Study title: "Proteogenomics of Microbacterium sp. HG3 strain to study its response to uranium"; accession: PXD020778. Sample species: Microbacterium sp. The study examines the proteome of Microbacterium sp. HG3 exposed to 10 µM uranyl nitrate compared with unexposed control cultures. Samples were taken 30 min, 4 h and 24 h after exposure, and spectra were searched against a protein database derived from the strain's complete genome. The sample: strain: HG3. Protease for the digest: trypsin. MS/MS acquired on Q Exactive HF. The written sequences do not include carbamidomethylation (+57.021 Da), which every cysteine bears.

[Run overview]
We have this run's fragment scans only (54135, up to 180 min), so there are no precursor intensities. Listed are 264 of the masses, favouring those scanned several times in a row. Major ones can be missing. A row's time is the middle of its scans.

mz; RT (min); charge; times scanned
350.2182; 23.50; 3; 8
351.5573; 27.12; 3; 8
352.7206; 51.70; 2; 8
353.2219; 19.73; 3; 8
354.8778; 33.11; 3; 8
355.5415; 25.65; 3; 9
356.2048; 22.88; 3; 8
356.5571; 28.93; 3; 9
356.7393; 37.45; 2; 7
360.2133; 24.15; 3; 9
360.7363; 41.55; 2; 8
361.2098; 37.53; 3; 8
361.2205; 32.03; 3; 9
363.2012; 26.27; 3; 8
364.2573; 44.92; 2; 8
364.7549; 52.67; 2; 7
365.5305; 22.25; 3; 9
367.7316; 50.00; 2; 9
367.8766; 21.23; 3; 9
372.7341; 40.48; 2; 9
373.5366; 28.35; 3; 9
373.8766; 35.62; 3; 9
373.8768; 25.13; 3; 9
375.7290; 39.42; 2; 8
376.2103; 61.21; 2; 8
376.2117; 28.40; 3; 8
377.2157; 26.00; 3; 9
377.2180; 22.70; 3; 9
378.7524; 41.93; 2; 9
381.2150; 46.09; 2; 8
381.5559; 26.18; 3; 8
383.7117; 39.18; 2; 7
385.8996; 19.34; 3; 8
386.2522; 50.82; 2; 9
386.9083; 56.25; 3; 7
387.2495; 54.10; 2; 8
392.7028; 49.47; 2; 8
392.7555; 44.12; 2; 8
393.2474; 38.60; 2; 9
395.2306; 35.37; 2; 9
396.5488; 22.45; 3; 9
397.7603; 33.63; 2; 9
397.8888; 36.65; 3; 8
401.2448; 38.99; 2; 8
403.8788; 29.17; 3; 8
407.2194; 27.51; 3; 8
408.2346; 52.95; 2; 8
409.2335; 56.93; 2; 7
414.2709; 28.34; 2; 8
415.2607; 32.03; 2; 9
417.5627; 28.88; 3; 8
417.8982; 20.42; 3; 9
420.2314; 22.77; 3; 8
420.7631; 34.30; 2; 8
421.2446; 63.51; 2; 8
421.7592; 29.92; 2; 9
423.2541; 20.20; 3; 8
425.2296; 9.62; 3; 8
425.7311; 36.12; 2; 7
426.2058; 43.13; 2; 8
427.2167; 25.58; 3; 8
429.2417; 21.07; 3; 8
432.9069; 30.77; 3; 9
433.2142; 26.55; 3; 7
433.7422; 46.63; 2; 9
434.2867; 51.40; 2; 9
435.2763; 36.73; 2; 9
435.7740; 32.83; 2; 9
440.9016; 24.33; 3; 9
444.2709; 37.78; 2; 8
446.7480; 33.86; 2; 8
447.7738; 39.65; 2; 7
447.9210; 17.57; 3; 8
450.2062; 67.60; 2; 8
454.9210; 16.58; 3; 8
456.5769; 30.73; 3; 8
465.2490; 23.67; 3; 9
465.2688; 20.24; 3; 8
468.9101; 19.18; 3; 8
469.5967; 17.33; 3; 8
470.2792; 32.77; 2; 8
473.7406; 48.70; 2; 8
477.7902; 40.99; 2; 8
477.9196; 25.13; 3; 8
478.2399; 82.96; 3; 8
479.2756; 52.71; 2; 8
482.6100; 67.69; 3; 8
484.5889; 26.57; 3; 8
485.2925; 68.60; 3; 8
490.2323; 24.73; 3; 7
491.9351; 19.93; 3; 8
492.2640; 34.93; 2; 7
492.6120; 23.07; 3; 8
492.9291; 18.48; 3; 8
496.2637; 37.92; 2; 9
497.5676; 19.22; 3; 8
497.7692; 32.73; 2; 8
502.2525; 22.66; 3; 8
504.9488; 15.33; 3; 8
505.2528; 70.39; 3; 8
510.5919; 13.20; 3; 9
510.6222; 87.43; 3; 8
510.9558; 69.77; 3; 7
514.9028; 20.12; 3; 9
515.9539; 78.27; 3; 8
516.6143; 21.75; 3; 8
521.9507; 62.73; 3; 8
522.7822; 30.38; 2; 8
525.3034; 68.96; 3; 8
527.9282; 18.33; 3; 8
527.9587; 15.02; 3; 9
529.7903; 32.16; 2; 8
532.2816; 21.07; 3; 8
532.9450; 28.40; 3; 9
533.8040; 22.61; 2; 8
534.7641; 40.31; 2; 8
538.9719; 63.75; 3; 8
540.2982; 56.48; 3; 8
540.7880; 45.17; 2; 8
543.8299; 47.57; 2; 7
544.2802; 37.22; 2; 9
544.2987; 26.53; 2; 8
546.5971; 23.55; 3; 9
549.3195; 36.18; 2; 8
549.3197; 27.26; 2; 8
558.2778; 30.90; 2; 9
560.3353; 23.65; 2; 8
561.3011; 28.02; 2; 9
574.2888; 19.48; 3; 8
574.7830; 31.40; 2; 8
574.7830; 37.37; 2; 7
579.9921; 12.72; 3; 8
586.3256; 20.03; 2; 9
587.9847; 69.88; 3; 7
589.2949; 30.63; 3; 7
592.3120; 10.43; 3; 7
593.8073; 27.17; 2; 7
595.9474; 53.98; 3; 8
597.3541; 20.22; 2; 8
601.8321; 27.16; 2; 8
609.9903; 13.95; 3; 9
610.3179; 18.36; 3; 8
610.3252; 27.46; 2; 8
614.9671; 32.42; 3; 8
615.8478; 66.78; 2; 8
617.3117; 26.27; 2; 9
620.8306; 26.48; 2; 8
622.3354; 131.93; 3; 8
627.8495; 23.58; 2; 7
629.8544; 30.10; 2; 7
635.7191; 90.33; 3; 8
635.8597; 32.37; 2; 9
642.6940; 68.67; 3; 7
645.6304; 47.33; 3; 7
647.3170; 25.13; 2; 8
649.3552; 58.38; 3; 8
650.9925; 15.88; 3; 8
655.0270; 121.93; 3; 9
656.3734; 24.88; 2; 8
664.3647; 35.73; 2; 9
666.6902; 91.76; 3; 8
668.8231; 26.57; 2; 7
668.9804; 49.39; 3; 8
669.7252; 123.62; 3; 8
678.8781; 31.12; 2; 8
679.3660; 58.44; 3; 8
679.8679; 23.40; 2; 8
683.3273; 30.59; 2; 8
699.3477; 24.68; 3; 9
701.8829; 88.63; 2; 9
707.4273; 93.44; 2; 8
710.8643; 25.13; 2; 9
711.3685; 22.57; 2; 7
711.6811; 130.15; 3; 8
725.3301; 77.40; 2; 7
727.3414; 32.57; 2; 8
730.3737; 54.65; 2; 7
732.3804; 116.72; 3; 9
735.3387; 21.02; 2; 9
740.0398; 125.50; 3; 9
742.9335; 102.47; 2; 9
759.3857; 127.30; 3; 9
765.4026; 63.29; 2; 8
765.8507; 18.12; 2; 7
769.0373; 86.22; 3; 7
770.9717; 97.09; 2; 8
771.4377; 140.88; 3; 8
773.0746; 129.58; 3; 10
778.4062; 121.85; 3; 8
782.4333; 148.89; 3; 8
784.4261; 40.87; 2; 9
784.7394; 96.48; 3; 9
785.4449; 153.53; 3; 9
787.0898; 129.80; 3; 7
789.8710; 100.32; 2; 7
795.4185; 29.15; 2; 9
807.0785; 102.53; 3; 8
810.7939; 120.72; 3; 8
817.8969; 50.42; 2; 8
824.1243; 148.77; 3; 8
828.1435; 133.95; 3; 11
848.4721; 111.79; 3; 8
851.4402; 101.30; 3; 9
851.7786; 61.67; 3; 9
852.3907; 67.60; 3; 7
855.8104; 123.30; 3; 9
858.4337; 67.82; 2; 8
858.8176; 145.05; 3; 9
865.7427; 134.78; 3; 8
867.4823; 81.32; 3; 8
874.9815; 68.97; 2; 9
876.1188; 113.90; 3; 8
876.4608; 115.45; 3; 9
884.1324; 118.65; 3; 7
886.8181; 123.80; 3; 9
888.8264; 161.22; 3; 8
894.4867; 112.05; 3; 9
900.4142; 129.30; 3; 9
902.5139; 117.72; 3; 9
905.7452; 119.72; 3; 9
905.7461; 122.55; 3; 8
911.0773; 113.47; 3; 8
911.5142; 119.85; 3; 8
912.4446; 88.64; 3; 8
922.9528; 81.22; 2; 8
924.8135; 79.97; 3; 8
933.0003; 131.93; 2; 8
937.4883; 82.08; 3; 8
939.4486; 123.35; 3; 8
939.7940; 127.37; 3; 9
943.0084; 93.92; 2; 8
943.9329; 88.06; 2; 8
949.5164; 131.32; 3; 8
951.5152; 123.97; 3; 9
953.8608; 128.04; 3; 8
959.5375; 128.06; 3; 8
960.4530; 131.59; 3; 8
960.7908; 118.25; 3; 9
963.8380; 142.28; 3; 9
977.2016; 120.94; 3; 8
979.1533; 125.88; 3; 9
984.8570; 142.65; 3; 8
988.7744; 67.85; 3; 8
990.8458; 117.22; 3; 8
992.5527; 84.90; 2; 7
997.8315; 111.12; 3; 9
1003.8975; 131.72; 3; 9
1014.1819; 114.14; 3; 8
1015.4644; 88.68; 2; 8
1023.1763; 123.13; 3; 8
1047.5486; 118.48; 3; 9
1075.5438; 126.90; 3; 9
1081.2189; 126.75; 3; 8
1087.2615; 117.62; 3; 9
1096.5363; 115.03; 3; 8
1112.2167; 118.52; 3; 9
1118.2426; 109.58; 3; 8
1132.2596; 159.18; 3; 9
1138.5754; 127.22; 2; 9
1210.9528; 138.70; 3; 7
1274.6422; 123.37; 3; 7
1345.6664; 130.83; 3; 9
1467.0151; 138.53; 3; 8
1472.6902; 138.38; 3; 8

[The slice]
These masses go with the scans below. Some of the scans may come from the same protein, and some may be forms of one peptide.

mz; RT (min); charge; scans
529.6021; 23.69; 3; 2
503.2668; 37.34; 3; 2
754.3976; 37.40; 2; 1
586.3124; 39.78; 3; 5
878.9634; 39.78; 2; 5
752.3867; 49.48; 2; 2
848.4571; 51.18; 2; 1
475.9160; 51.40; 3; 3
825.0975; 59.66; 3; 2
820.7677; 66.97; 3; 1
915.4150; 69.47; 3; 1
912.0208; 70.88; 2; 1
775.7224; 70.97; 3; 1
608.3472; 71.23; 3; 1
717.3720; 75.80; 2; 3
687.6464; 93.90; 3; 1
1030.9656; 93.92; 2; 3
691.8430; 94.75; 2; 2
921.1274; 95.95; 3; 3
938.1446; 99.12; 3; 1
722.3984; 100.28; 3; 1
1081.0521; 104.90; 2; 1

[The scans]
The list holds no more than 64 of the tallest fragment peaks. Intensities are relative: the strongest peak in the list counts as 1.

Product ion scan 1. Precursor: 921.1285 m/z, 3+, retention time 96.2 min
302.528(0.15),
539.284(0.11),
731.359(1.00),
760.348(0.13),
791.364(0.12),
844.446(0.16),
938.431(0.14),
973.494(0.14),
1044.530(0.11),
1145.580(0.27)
Fragment ions:
731.36 → y6
844.45 → y7 +L
973.49 → y8 +E
1044.53 → y9 +A
1145.58 → y10 +T
539.28 → b6-17
Peptide call: GITANVVAPGFIETDMTAELPEETQK
Match probability: 0.60
From: Beta-ketoacyl-ACP reductase (NMQ05_08155, A0ACD4BAD6, Microbacterium maritypicum), if the peptide is right

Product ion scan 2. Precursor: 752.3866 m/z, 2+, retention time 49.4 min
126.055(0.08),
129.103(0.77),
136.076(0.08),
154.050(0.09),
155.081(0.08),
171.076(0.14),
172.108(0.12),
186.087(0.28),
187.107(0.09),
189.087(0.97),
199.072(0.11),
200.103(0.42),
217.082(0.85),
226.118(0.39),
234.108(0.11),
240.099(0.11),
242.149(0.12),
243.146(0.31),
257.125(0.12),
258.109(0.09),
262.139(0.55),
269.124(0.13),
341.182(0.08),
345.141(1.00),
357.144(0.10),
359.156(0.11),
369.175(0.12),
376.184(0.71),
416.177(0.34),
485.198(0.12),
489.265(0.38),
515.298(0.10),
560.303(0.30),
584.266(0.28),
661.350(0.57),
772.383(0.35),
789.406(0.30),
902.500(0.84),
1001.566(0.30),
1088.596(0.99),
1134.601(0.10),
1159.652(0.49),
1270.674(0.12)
Fragment ions:
262.14 → y2 +KD
376.18 → y3 +N
489.27 → y4 +L
560.30 → y5 +A
661.35 → y6 +T
789.41 → y7 +Q
902.50 → y8 +L
1001.57 → y9 +V
1088.60 → y10 +S
217.08 → b2 +SE
345.14 → b3 +Q
416.18 → b4 +A
359.16 → y3-17
772.38 → y7-17
1270.67 → y12-17
199.07 → b2-18
485.20 → b5-18
584.27 → b6-18
189.09 → a2
172.11 → int(QA-28)
187.11 → int(SV)
200.10 → int(QA)
240.10 → int(EQ-18)
242.15 → int(LQ)
243.15 → int(NK)
258.11 → int(EQ)
Peptide call: SEQASVLQTALNKD
Match probability: 0.99
From: 50S ribosomal protein L23 (rplW, A0ACD4B480, Microbacterium maritypicum)

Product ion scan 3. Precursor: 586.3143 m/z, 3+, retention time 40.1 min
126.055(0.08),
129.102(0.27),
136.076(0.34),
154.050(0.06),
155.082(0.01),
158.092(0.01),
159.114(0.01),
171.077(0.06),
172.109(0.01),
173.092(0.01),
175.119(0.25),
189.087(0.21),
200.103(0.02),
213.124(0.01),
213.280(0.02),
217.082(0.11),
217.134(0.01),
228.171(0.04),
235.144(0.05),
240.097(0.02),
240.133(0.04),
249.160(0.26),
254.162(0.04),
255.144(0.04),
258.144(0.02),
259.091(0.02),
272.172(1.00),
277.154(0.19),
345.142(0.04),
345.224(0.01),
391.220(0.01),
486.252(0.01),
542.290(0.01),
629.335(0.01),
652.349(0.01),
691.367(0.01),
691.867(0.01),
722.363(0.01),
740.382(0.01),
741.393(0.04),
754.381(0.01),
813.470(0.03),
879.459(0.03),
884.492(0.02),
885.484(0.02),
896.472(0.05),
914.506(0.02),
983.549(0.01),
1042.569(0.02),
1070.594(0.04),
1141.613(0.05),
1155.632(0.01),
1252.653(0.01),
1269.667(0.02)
Against scan 2, this peptide measures about 253.16 Da heavier. Recurring here: that scan's b2 and b3. Moved by the same mass: scan 2's y3 to 629.34 (y5 here), y6 to 914.51 (y8 here), y7 to 1042.57 (y9 here).
Fragment ions:
175.12 → y1 +R
272.17 → y2 +P
629.34 → y5 +NKD
914.51 → y8 +TAL
1042.57 → y9 +Q
217.08 → b2 +SE
345.14 → b3 +Q
158.09 → y1-17
254.16 → y2-18
255.14 → y2-17
189.09 → a2
155.08 → int(TA-18)
172.11 → int(QA-28)
173.09 → int(TA)
200.10 → int(QA)
240.13 → int(ASV-18)
258.14 → int(ASV)
Peptide call: SEQASVLQTALNKDPR
Match probability: 0.99
From: 50S ribosomal protein L23 (rplW, A0ACD4B480, Microbacterium maritypicum)

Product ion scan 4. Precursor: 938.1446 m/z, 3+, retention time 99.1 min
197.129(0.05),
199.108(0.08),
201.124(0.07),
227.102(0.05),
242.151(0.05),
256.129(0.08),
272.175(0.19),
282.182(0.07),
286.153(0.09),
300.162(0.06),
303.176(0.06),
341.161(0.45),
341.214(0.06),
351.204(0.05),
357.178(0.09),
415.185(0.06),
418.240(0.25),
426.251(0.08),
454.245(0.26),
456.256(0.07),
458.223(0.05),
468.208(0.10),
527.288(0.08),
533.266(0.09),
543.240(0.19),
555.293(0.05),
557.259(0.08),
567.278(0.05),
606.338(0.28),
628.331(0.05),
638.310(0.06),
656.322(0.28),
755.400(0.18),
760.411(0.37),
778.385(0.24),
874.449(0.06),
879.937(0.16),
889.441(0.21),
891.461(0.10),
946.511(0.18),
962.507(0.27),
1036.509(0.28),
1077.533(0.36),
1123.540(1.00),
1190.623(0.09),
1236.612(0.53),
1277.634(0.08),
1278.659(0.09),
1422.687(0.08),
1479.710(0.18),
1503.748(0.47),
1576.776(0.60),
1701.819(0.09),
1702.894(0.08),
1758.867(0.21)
Fragment ions:
606.34 → y5
778.39 → y7 +GD
891.46 → y8 +L
962.51 → y9 +A
1077.53 → y10 +D
1190.62 → y11 +I
1277.63 → y12 +S
1503.75 → y14 +PE
1758.87 → y17 +GPT
879.94 → y17^2
415.19 → b4
543.24 → b6 +AG
656.32 → b7 +L
755.40 → b8 +V
874.45 → y8-17
468.21 → b5-18
638.31 → b7-18
628.33 → a7
242.15 → int(AGL)
256.13 → int(GPT)
357.18 → int(DAGL)
454.25 → int(WIGP)
456.26 → int(GLVW)
Peptide call: AVEDAGLVWIGPTPESIDALGDKMTAR
Match probability: 0.99
Apparently also in the isolation window: VSIPGWISFEQVDTAAR, 2+, precursor 938.49. Ions: y4 418.24, y5 533.27, y8 889.44, y9 1036.51, y10 1123.54, y11 1236.61, y14 1576.78

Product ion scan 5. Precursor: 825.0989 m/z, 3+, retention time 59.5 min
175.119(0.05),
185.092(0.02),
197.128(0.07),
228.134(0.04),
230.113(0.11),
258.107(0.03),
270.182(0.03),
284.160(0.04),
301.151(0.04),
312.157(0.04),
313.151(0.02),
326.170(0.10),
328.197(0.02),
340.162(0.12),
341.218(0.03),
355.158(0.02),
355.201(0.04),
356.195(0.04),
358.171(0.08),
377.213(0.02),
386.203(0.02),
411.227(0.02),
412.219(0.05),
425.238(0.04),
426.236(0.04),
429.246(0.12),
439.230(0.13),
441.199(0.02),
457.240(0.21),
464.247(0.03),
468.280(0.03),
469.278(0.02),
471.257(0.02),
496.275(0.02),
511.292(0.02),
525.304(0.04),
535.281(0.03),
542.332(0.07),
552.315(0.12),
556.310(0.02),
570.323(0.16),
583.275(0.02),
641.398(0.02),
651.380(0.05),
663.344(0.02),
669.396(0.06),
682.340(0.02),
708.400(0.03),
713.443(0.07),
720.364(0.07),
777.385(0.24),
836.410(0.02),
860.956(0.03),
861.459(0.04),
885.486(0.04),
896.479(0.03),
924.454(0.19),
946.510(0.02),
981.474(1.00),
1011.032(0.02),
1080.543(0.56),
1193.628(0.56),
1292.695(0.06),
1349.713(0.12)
Fragment ions:
175.12 → y1 +R
713.44 → y6
885.49 → y8 +GD
860.96 → y17^2
896.48 → y18^2 +A
258.11 → b3 +AAD
355.16 → b4 +P
583.28 → b6 +VE
682.34 → b7 +V
230.11 → a3
861.46 → y17^2 isotope
Peptide call: AADPVEVAPAPVVDAAN[Deamidated]GDAPLTRR
Match probability: 0.65

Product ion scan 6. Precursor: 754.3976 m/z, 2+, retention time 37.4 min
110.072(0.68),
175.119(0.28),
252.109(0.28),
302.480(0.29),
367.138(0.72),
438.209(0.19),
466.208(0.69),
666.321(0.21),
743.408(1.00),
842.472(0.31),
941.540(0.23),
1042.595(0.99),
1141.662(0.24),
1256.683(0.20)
Fragment ions:
175.12 → y1 +R
743.41 → y7
842.47 → y8 +V
941.54 → y9 +V
1042.60 → y10 +T
1141.66 → y11 +V
1256.68 → y12 +D
252.11 → b3 +GGH
367.14 → b4 +D
466.21 → b5 +V
666.32 → b7 +TV
438.21 → a5
110.07 → Imm-H
Peptide call: GGHDVTVVPTADALR
Match probability: 0.99

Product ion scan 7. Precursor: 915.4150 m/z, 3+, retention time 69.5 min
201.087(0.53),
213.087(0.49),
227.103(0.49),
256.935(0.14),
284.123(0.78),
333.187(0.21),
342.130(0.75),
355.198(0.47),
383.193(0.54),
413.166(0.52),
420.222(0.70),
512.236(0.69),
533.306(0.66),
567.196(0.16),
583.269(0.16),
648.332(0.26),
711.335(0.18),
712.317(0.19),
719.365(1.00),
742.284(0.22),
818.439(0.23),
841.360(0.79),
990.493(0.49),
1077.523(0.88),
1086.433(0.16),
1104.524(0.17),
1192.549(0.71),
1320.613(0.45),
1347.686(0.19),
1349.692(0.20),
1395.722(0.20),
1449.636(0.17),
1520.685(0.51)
Fragment ions:
333.19 → y3 +SAR
420.22 → y4 +S
533.31 → y5 +L
648.33 → y6 +D
719.37 → y7 +A
818.44 → y8 +V
990.49 → y10 +GD
1077.52 → y11 +S
1192.55 → y12 +D
1320.61 → y13 +Q
1449.64 → y14 +E
1520.69 → y15 +A
201.09 → b2 +EA
742.28 → b7
841.36 → b8 +V
213.09 → int(PD)
227.10 → int(EP)
284.12 → int(PDA)
342.13 → int(PED)
383.19 → int(DAVP)
413.17 → int(PEDA)
512.24 → int(PEDAV)
Peptide call: EAEPEDAVPDAVAEQDSGDVADLSSAR picked at isotope +1
Match probability: 0.99

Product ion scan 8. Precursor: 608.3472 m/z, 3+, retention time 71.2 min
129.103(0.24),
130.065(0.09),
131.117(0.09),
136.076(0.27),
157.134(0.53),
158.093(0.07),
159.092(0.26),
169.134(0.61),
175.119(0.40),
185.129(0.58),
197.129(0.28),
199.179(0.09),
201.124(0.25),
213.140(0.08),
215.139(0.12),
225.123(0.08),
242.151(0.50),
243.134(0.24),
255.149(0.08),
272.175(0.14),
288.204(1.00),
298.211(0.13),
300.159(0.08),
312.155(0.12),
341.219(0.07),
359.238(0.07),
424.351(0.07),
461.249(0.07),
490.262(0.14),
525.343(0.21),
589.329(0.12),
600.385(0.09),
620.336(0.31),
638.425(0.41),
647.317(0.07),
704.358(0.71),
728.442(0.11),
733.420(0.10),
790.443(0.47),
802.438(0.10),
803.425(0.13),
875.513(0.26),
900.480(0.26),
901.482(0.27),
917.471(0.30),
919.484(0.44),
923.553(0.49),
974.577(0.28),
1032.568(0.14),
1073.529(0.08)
Fragment ions:
175.12 → y1 +R
288.20 → y2 +L
490.26 → y4 +SD
589.33 → y5 +V
704.36 → y6 +D
803.43 → y7 +V
900.48 → y8 +P
525.34 → b5
638.43 → b6 +L
923.55 → b9 +IGD
158.09 → y1-17
790.44 → y15-18^2
312.16 → int(DPV)
901.48 → y8 isotope
Peptide call: KPVTVLIGDPVDVSDLR
Match probability: 0.99

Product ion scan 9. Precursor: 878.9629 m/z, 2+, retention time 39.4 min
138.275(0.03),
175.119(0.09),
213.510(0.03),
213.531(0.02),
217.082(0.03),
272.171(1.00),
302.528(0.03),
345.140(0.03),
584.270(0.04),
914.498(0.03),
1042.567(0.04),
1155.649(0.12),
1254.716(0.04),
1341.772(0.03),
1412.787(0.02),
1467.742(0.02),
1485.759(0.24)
Same neutral mass as scan 3, in a different charge state. Recurring here: that scan's b2, b3, y1, y2, y8 and y9.
Fragment ions:
175.12 → y1 +R
272.17 → y2 +P
914.50 → y8
1042.57 → y9 +Q
1155.65 → y10 +L
1254.72 → y11 +V
1412.79 → y13 +AS
217.08 → b2 +SE
345.14 → b3 +Q
1485.76 → b14
584.27 → b6-18
1467.74 → b14-18
Peptide call: SEQASVLQTALNKDPR
Match probability: 0.99
From: 50S ribosomal protein L23 (rplW, A0ACD4B480, Microbacterium maritypicum)

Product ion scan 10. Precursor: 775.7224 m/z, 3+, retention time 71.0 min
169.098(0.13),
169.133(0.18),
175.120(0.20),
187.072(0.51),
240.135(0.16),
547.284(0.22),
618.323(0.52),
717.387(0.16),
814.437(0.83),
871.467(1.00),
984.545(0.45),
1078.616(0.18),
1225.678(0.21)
Fragment ions:
175.12 → y1 +R
547.28 → y5
618.32 → y6 +A
717.39 → y7 +V
814.44 → y8 +P
871.47 → y9 +G
984.55 → y10 +L
1225.68 → y13 +GAL
187.07 → b2 +DA
Peptide call: DASSM[Oxidation]LAGVDHGALLGPVASGVER
Match probability: 0.90

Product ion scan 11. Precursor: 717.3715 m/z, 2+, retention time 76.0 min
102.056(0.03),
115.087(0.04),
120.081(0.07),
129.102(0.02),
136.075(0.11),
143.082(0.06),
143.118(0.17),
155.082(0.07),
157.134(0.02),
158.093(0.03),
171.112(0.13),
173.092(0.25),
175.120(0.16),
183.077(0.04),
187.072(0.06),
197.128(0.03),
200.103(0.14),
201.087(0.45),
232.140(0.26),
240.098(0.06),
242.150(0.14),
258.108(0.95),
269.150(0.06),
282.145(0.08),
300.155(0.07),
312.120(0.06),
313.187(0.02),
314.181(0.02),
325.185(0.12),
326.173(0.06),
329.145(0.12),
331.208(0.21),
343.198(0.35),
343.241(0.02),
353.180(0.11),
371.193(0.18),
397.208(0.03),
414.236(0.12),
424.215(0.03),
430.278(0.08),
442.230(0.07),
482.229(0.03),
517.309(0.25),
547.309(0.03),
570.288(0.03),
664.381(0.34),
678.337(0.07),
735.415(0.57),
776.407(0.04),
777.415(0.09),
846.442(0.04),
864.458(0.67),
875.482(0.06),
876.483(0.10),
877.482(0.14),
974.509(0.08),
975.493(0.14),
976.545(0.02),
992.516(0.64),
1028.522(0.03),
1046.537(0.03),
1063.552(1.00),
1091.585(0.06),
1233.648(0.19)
Fragment ions:
175.12 → y1 +R
232.14 → y2 +G
331.21 → y3 +V
430.28 → y4 +V
517.31 → y5 +S
664.38 → y6 +F
735.42 → y7 +A
864.46 → y8 +E
992.52 → y9 +Q
1063.55 → y10 +A
1233.65 → y12 +GL
201.09 → b2 +AE
258.11 → b3 +G
371.19 → b4 +L
442.23 → b5 +A
570.29 → b6 +Q
158.09 → y1-17
314.18 → y3-17
846.44 → y8-18
974.51 → y9-18
975.49 → y9-17
183.08 → b2-18
240.10 → b3-18
353.18 → b4-18
424.22 → b5-18
173.09 → a2
343.20 → a4
414.24 → a5
143.12 → int(GL-28)
171.11 → int(GL)
187.07 → int(EG)
200.10 → int(AQ)
242.15 → int(GLA)
282.15 → int(EGL-18)
300.16 → int(EGL)
313.19 → int(LAQ)
329.15 → int(AQE)
102.06 → Imm-E
120.08 → Imm-F
Peptide call: AEGLAQEAFSVVGR
Match probability: 0.99

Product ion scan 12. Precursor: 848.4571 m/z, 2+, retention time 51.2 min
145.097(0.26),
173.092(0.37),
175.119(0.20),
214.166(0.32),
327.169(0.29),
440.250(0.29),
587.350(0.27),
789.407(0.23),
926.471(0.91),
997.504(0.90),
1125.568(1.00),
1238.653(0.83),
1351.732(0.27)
Fragment ions:
175.12 → y1 +R
587.35 → y5
789.41 → y7 +SD
926.47 → y8 +H
997.50 → y9 +A
1125.57 → y10 +Q
1238.65 → y11 +L
1351.73 → y12 +L
173.09 → b2 +TA
327.17 → b4-18
440.25 → b5-18
145.10 → a2
Peptide call: TAATLLQAHSDLEGIR
Match probability: 0.99

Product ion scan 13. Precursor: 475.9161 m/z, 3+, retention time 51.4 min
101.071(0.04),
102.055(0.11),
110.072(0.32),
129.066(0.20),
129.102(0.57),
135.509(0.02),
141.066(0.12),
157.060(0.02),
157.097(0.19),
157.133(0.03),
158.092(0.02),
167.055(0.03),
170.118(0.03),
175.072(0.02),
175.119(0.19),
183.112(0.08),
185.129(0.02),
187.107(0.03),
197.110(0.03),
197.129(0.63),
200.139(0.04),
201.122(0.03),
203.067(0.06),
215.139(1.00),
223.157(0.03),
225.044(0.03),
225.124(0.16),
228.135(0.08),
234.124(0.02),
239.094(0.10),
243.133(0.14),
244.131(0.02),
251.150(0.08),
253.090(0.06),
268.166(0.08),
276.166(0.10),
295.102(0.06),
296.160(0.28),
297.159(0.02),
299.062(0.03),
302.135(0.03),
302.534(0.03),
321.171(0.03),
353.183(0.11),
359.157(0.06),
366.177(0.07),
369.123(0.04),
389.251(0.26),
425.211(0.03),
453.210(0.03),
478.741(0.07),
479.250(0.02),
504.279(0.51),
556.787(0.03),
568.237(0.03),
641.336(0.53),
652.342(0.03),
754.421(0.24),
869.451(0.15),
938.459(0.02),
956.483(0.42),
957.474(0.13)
Fragment ions:
175.12 → y1 +R
276.17 → y2 +T
389.25 → y3 +L
504.28 → y4 +D
641.34 → y5 +H
321.17 → y5^2
754.42 → y6 +L
869.45 → y7 +D
956.48 → y8 +S
478.74 → y8^2
556.79 → y10^2 +GV
243.13 → b2 +EL
158.09 → y1-17
244.13 → y4-17^2
938.46 → y8-18
225.12 → b2-18
296.16 → b3-18
353.18 → b4-18
102.06 → a1
215.14 → a2
101.07 → int(AG-28)
129.07 → int(AG)
129.10 → int(GV-28)
157.10 → int(GV)
157.13 → int(LA-28)
175.07 → int(SD-28)
185.13 → int(LA)
187.11 → int(VS)
203.07 → int(SD)
223.16 → int(LH-28)
228.14 → int(AGV)
251.15 → int(LH)
302.14 → int(VSD)
359.16 → int(GVSD)
366.18 → int(DLH)
453.21 → int(SDLH)
110.07 → Imm-H
Peptide call: ELAGVSDLHDLTR
Match probability: 0.99

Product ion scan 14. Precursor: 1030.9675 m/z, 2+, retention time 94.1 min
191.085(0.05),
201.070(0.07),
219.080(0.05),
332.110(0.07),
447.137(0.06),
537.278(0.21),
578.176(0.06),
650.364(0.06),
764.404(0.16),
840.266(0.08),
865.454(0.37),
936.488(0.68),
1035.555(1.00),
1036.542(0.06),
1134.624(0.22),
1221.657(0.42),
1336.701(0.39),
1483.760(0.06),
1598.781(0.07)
Fragment ions:
537.28 → y5
650.36 → y6 +L
764.40 → y7 +N
865.45 → y8 +T
936.49 → y9 +A
1035.56 → y10 +V
1134.62 → y11 +V
1221.66 → y12 +S
1483.76 → y14 +FD
1598.78 → y15 +D
219.08 → b2 +MS
578.18 → b5 +EDD
840.27 → b7 +FD
201.07 → b2-18
191.09 → a2
332.11 → int(SED)
447.14 → int(SEDD)
Peptide call: MSEDDFDSVVATNLGGTFR
Match probability: 0.99
From: Beta-ketoacyl-ACP reductase (NMQ05_08155, A0ACD4BAD6, Microbacterium maritypicum)

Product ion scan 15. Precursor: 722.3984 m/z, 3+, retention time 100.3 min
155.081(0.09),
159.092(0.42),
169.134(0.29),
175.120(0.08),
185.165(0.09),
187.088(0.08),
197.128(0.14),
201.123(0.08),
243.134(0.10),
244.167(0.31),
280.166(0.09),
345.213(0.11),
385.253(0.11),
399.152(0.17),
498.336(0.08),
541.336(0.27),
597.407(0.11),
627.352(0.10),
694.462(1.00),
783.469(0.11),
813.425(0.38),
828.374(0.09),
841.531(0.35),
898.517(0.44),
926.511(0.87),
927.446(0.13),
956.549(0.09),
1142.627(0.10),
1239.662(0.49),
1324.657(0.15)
Fragment ions:
175.12 → y1 +R
385.25 → y3 +LP
498.34 → y4 +I
597.41 → y5 +V
694.46 → y6 +P
841.53 → y7 +F
956.55 → y8 +D
1142.63 → y10 +GE
1239.66 → y11 +P
627.35 → b5
813.43 → b6 +W
926.51 → b7 +L
1324.66 → b11
898.52 → a7
155.08 → int(PG)
169.13 → int(PV-28)
197.13 → int(PV)
243.13 → int(LE)
399.15 → int(PGED)
159.09 → Imm-W
Peptide call: RLEEVWLPGEDFPVILPR
Match probability: 0.99

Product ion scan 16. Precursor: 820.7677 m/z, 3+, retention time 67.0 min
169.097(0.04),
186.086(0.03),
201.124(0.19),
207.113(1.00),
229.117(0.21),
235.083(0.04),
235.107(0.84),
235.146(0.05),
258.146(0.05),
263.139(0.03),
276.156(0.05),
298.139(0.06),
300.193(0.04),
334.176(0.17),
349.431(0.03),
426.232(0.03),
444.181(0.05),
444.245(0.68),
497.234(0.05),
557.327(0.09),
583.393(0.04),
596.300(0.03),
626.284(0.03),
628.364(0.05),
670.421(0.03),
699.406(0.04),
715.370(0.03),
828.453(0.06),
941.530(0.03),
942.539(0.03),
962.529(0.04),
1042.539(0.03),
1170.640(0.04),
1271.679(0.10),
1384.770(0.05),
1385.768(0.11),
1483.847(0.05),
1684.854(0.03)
Fragment ions:
276.16 → y2 +EK
444.25 → y4 +PA
557.33 → y5 +L
628.36 → y6 +A
699.41 → y7 +A
1042.54 → y10 +DDL
1170.64 → y11 +K
1271.68 → y12 +T
1384.77 → y13 +L
1483.85 → y14 +V
235.11 → b2 +AY
334.18 → b3 +V
258.15 → y2-18
426.23 → y4-18
207.11 → a2
169.10 → int(PA)
186.09 → int(GQ)
201.12 → int(TV)
229.12 → int(VE)
235.15 → int(YV-28)
263.14 → int(YV)
298.14 → int(PAE)
300.19 → int(TVV)
Peptide call: AYVEEGQTVVLTKDDLAALPAEK
Match probability: 0.99

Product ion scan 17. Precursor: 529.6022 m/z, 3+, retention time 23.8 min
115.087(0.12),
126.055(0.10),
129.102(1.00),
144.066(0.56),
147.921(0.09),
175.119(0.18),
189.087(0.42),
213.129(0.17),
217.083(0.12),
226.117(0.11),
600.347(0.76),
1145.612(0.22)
Fragment ions:
175.12 → y1 +R
600.35 → y5
1145.61 → y10
217.08 → b2 +DT
189.09 → a2
226.12 → int(PQ)
Peptide call: DTPQSSGWKPISQR
Match probability: 0.90

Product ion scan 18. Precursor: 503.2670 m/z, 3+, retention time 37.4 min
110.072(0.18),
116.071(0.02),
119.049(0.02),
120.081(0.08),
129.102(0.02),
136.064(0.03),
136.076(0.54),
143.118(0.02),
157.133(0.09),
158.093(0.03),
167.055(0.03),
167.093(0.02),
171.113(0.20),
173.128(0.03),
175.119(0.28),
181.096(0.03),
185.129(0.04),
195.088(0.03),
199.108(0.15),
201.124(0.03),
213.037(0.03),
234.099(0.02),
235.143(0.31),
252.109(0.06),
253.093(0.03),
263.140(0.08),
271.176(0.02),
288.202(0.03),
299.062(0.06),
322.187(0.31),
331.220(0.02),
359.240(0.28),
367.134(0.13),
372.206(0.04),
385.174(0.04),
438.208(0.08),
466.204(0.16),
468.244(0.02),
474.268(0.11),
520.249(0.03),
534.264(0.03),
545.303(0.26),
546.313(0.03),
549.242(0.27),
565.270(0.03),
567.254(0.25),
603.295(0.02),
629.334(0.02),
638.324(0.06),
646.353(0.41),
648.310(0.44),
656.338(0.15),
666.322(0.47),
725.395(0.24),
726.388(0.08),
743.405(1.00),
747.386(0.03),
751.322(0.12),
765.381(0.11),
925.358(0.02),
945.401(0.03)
The same neutral mass as scan 6, in a different charge state and at about the same time. Recurring here: scan 6's b3, b4, b5, b7, y1 and y7.
Fragment ions:
175.12 → y1 +R
288.20 → y2 +L
359.24 → y3 +A
474.27 → y4 +D
545.30 → y5 +A
646.35 → y6 +T
743.41 → y7 +P
372.21 → y7^2
252.11 → b3 +GGH
367.13 → b4 +D
466.20 → b5 +V
567.25 → b6 +T
666.32 → b7 +V
765.38 → b8 +V
158.09 → y1-17
271.18 → y2-17
725.40 → y7-18
234.10 → b3-18
549.24 → b6-18
648.31 → b7-18
747.39 → b8-18
438.21 → a5
638.32 → a7
157.13 → int(AL-28)
167.09 → int(GH-28)
171.11 → int(PT-28)
173.13 → int(VT-28)
181.10 → int(PT-18)
185.13 → int(AL)
195.09 → int(GH)
199.11 → int(PT)
201.12 → int(VT)
253.09 → int(HD)
385.17 → int(PTAD)
110.07 → Imm-H
Peptide call: GGHDVTVVPTADALR
Match probability: 0.99

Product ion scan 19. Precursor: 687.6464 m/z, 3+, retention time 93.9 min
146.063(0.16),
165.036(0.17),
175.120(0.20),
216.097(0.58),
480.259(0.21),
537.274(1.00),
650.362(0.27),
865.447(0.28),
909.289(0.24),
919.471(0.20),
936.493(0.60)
Same neutral mass as scan 14, in a different charge state and at about the same time. Recurring here: scan 14's y5, y6, y8 and y9.
Fragment ions:
175.12 → y1 +R
480.26 → y4 +GTF
537.27 → y5 +G
650.36 → y6 +L
865.45 → y8 +TN
936.49 → y9 +A
919.47 → y9-17
909.29 → b8-18
216.10 → int(TN)
Peptide call: MSEDDFDSVVATNLGGTFR
Match probability: 0.90
From: Beta-ketoacyl-ACP reductase (NMQ05_08155, A0ACD4BAD6, Microbacterium maritypicum)

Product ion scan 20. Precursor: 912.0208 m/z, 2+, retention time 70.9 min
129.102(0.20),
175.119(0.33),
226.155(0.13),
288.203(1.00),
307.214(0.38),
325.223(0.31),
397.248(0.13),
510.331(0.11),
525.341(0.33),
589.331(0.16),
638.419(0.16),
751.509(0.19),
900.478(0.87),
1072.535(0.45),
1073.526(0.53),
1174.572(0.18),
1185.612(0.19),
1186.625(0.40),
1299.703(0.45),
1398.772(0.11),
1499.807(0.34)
The same neutral mass as scan 8, in a different charge state and at about the same time. The peaks in common include scan 8's b5, b6, y1, y2, y5 and y8.
Fragment ions:
175.12 → y1 +R
288.20 → y2 +L
589.33 → y5 +VSD
900.48 → y8 +PVD
1072.54 → y10 +GD
1185.61 → y11 +I
226.16 → b2 +KP
325.22 → b3 +V
525.34 → b5 +TV
638.42 → b6 +L
751.51 → b7 +I
307.21 → b3-18
397.25 → int(PVTV)
510.33 → int(PVTVL)
Peptide call: KPVTVLIGDPVDVSDLR
Match probability: 0.99

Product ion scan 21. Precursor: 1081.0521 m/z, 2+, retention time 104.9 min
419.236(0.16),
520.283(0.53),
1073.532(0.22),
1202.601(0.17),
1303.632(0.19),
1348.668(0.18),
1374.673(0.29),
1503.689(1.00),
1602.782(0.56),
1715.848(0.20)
Fragment ions: none made
Peptide call: unassigned

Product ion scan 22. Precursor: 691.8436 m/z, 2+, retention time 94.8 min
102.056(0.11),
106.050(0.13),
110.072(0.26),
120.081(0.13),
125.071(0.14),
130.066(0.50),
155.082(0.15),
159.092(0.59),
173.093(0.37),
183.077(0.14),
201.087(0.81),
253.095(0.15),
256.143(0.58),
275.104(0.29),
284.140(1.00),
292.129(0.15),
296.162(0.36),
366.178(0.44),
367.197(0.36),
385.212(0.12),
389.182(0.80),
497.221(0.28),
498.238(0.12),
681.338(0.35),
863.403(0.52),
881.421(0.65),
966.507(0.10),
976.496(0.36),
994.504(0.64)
Fragment ions:
106.05 → y1 +S
292.13 → y2 +W
389.18 → y3 +P
201.09 → b2 +EA
385.21 → b4 +LA
881.42 → b8
994.50 → b9 +L
183.08 → b2-18
296.16 → b3-18
367.20 → b4-18
498.24 → b5-18
863.40 → b8-18
976.50 → b9-18
102.06 → a1
173.09 → a2
966.51 → a9
253.10 → int(HD)
256.14 → int(PW-28)
284.14 → int(PW)
366.18 → int(IHD)
497.22 → int(MIHD)
110.07 → Imm-H
159.09 → Imm-W
Peptide call: EALAMIHDLPWS
Match probability: 0.99

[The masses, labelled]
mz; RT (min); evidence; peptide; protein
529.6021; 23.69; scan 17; DTPQSSGWKPISQR; -
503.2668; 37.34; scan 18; GGHDVTVVPTADALR; -
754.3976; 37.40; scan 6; GGHDVTVVPTADALR; -
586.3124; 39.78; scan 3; SEQASVLQTALNKDPR; rplW
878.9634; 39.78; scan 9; SEQASVLQTALNKDPR; rplW
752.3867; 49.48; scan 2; SEQASVLQTALNKD; rplW
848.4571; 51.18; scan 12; TAATLLQAHSDLEGIR; -
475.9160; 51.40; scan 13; ELAGVSDLHDLTR; -
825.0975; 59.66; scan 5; AADPVEVAPAPVVDAAN[Deamidated]GDAPLTRR (uncertain); -
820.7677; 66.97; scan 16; AYVEEGQTVVLTKDDLAALPAEK; -
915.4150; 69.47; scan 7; EAEPEDAVPDAVAEQDSGDVADLSSAR picked at isotope +1; -
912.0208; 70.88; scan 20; KPVTVLIGDPVDVSDLR; -
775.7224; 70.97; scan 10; DASSM[Oxidation]LAGVDHGALLGPVASGVER; -
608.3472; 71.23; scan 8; KPVTVLIGDPVDVSDLR; -
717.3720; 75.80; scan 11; AEGLAQEAFSVVGR; -
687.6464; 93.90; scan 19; MSEDDFDSVVATNLGGTFR; Beta-ketoacyl-ACP reductase (A0ACD4BAD6)
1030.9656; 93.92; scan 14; MSEDDFDSVVATNLGGTFR; Beta-ketoacyl-ACP reductase (A0ACD4BAD6)
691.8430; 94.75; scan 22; EALAMIHDLPWS; -
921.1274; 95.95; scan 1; GITANVVAPGFIETDMTAELPEETQK (uncertain); Beta-ketoacyl-ACP reductase (A0ACD4BAD6), if the peptide is right
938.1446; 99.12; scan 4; AVEDAGLVWIGPTPESIDALGDKMTAR; -
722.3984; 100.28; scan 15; RLEEVWLPGEDFPVILPR; -
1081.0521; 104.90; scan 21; unknown; -

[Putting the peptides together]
- Scans 2, 3 and 9: 2 peptides of 50S ribosomal protein L23 (rplW, A0ACD4B480, Microbacterium maritypicum). These scans cover residues 2-17 of its 107 residues.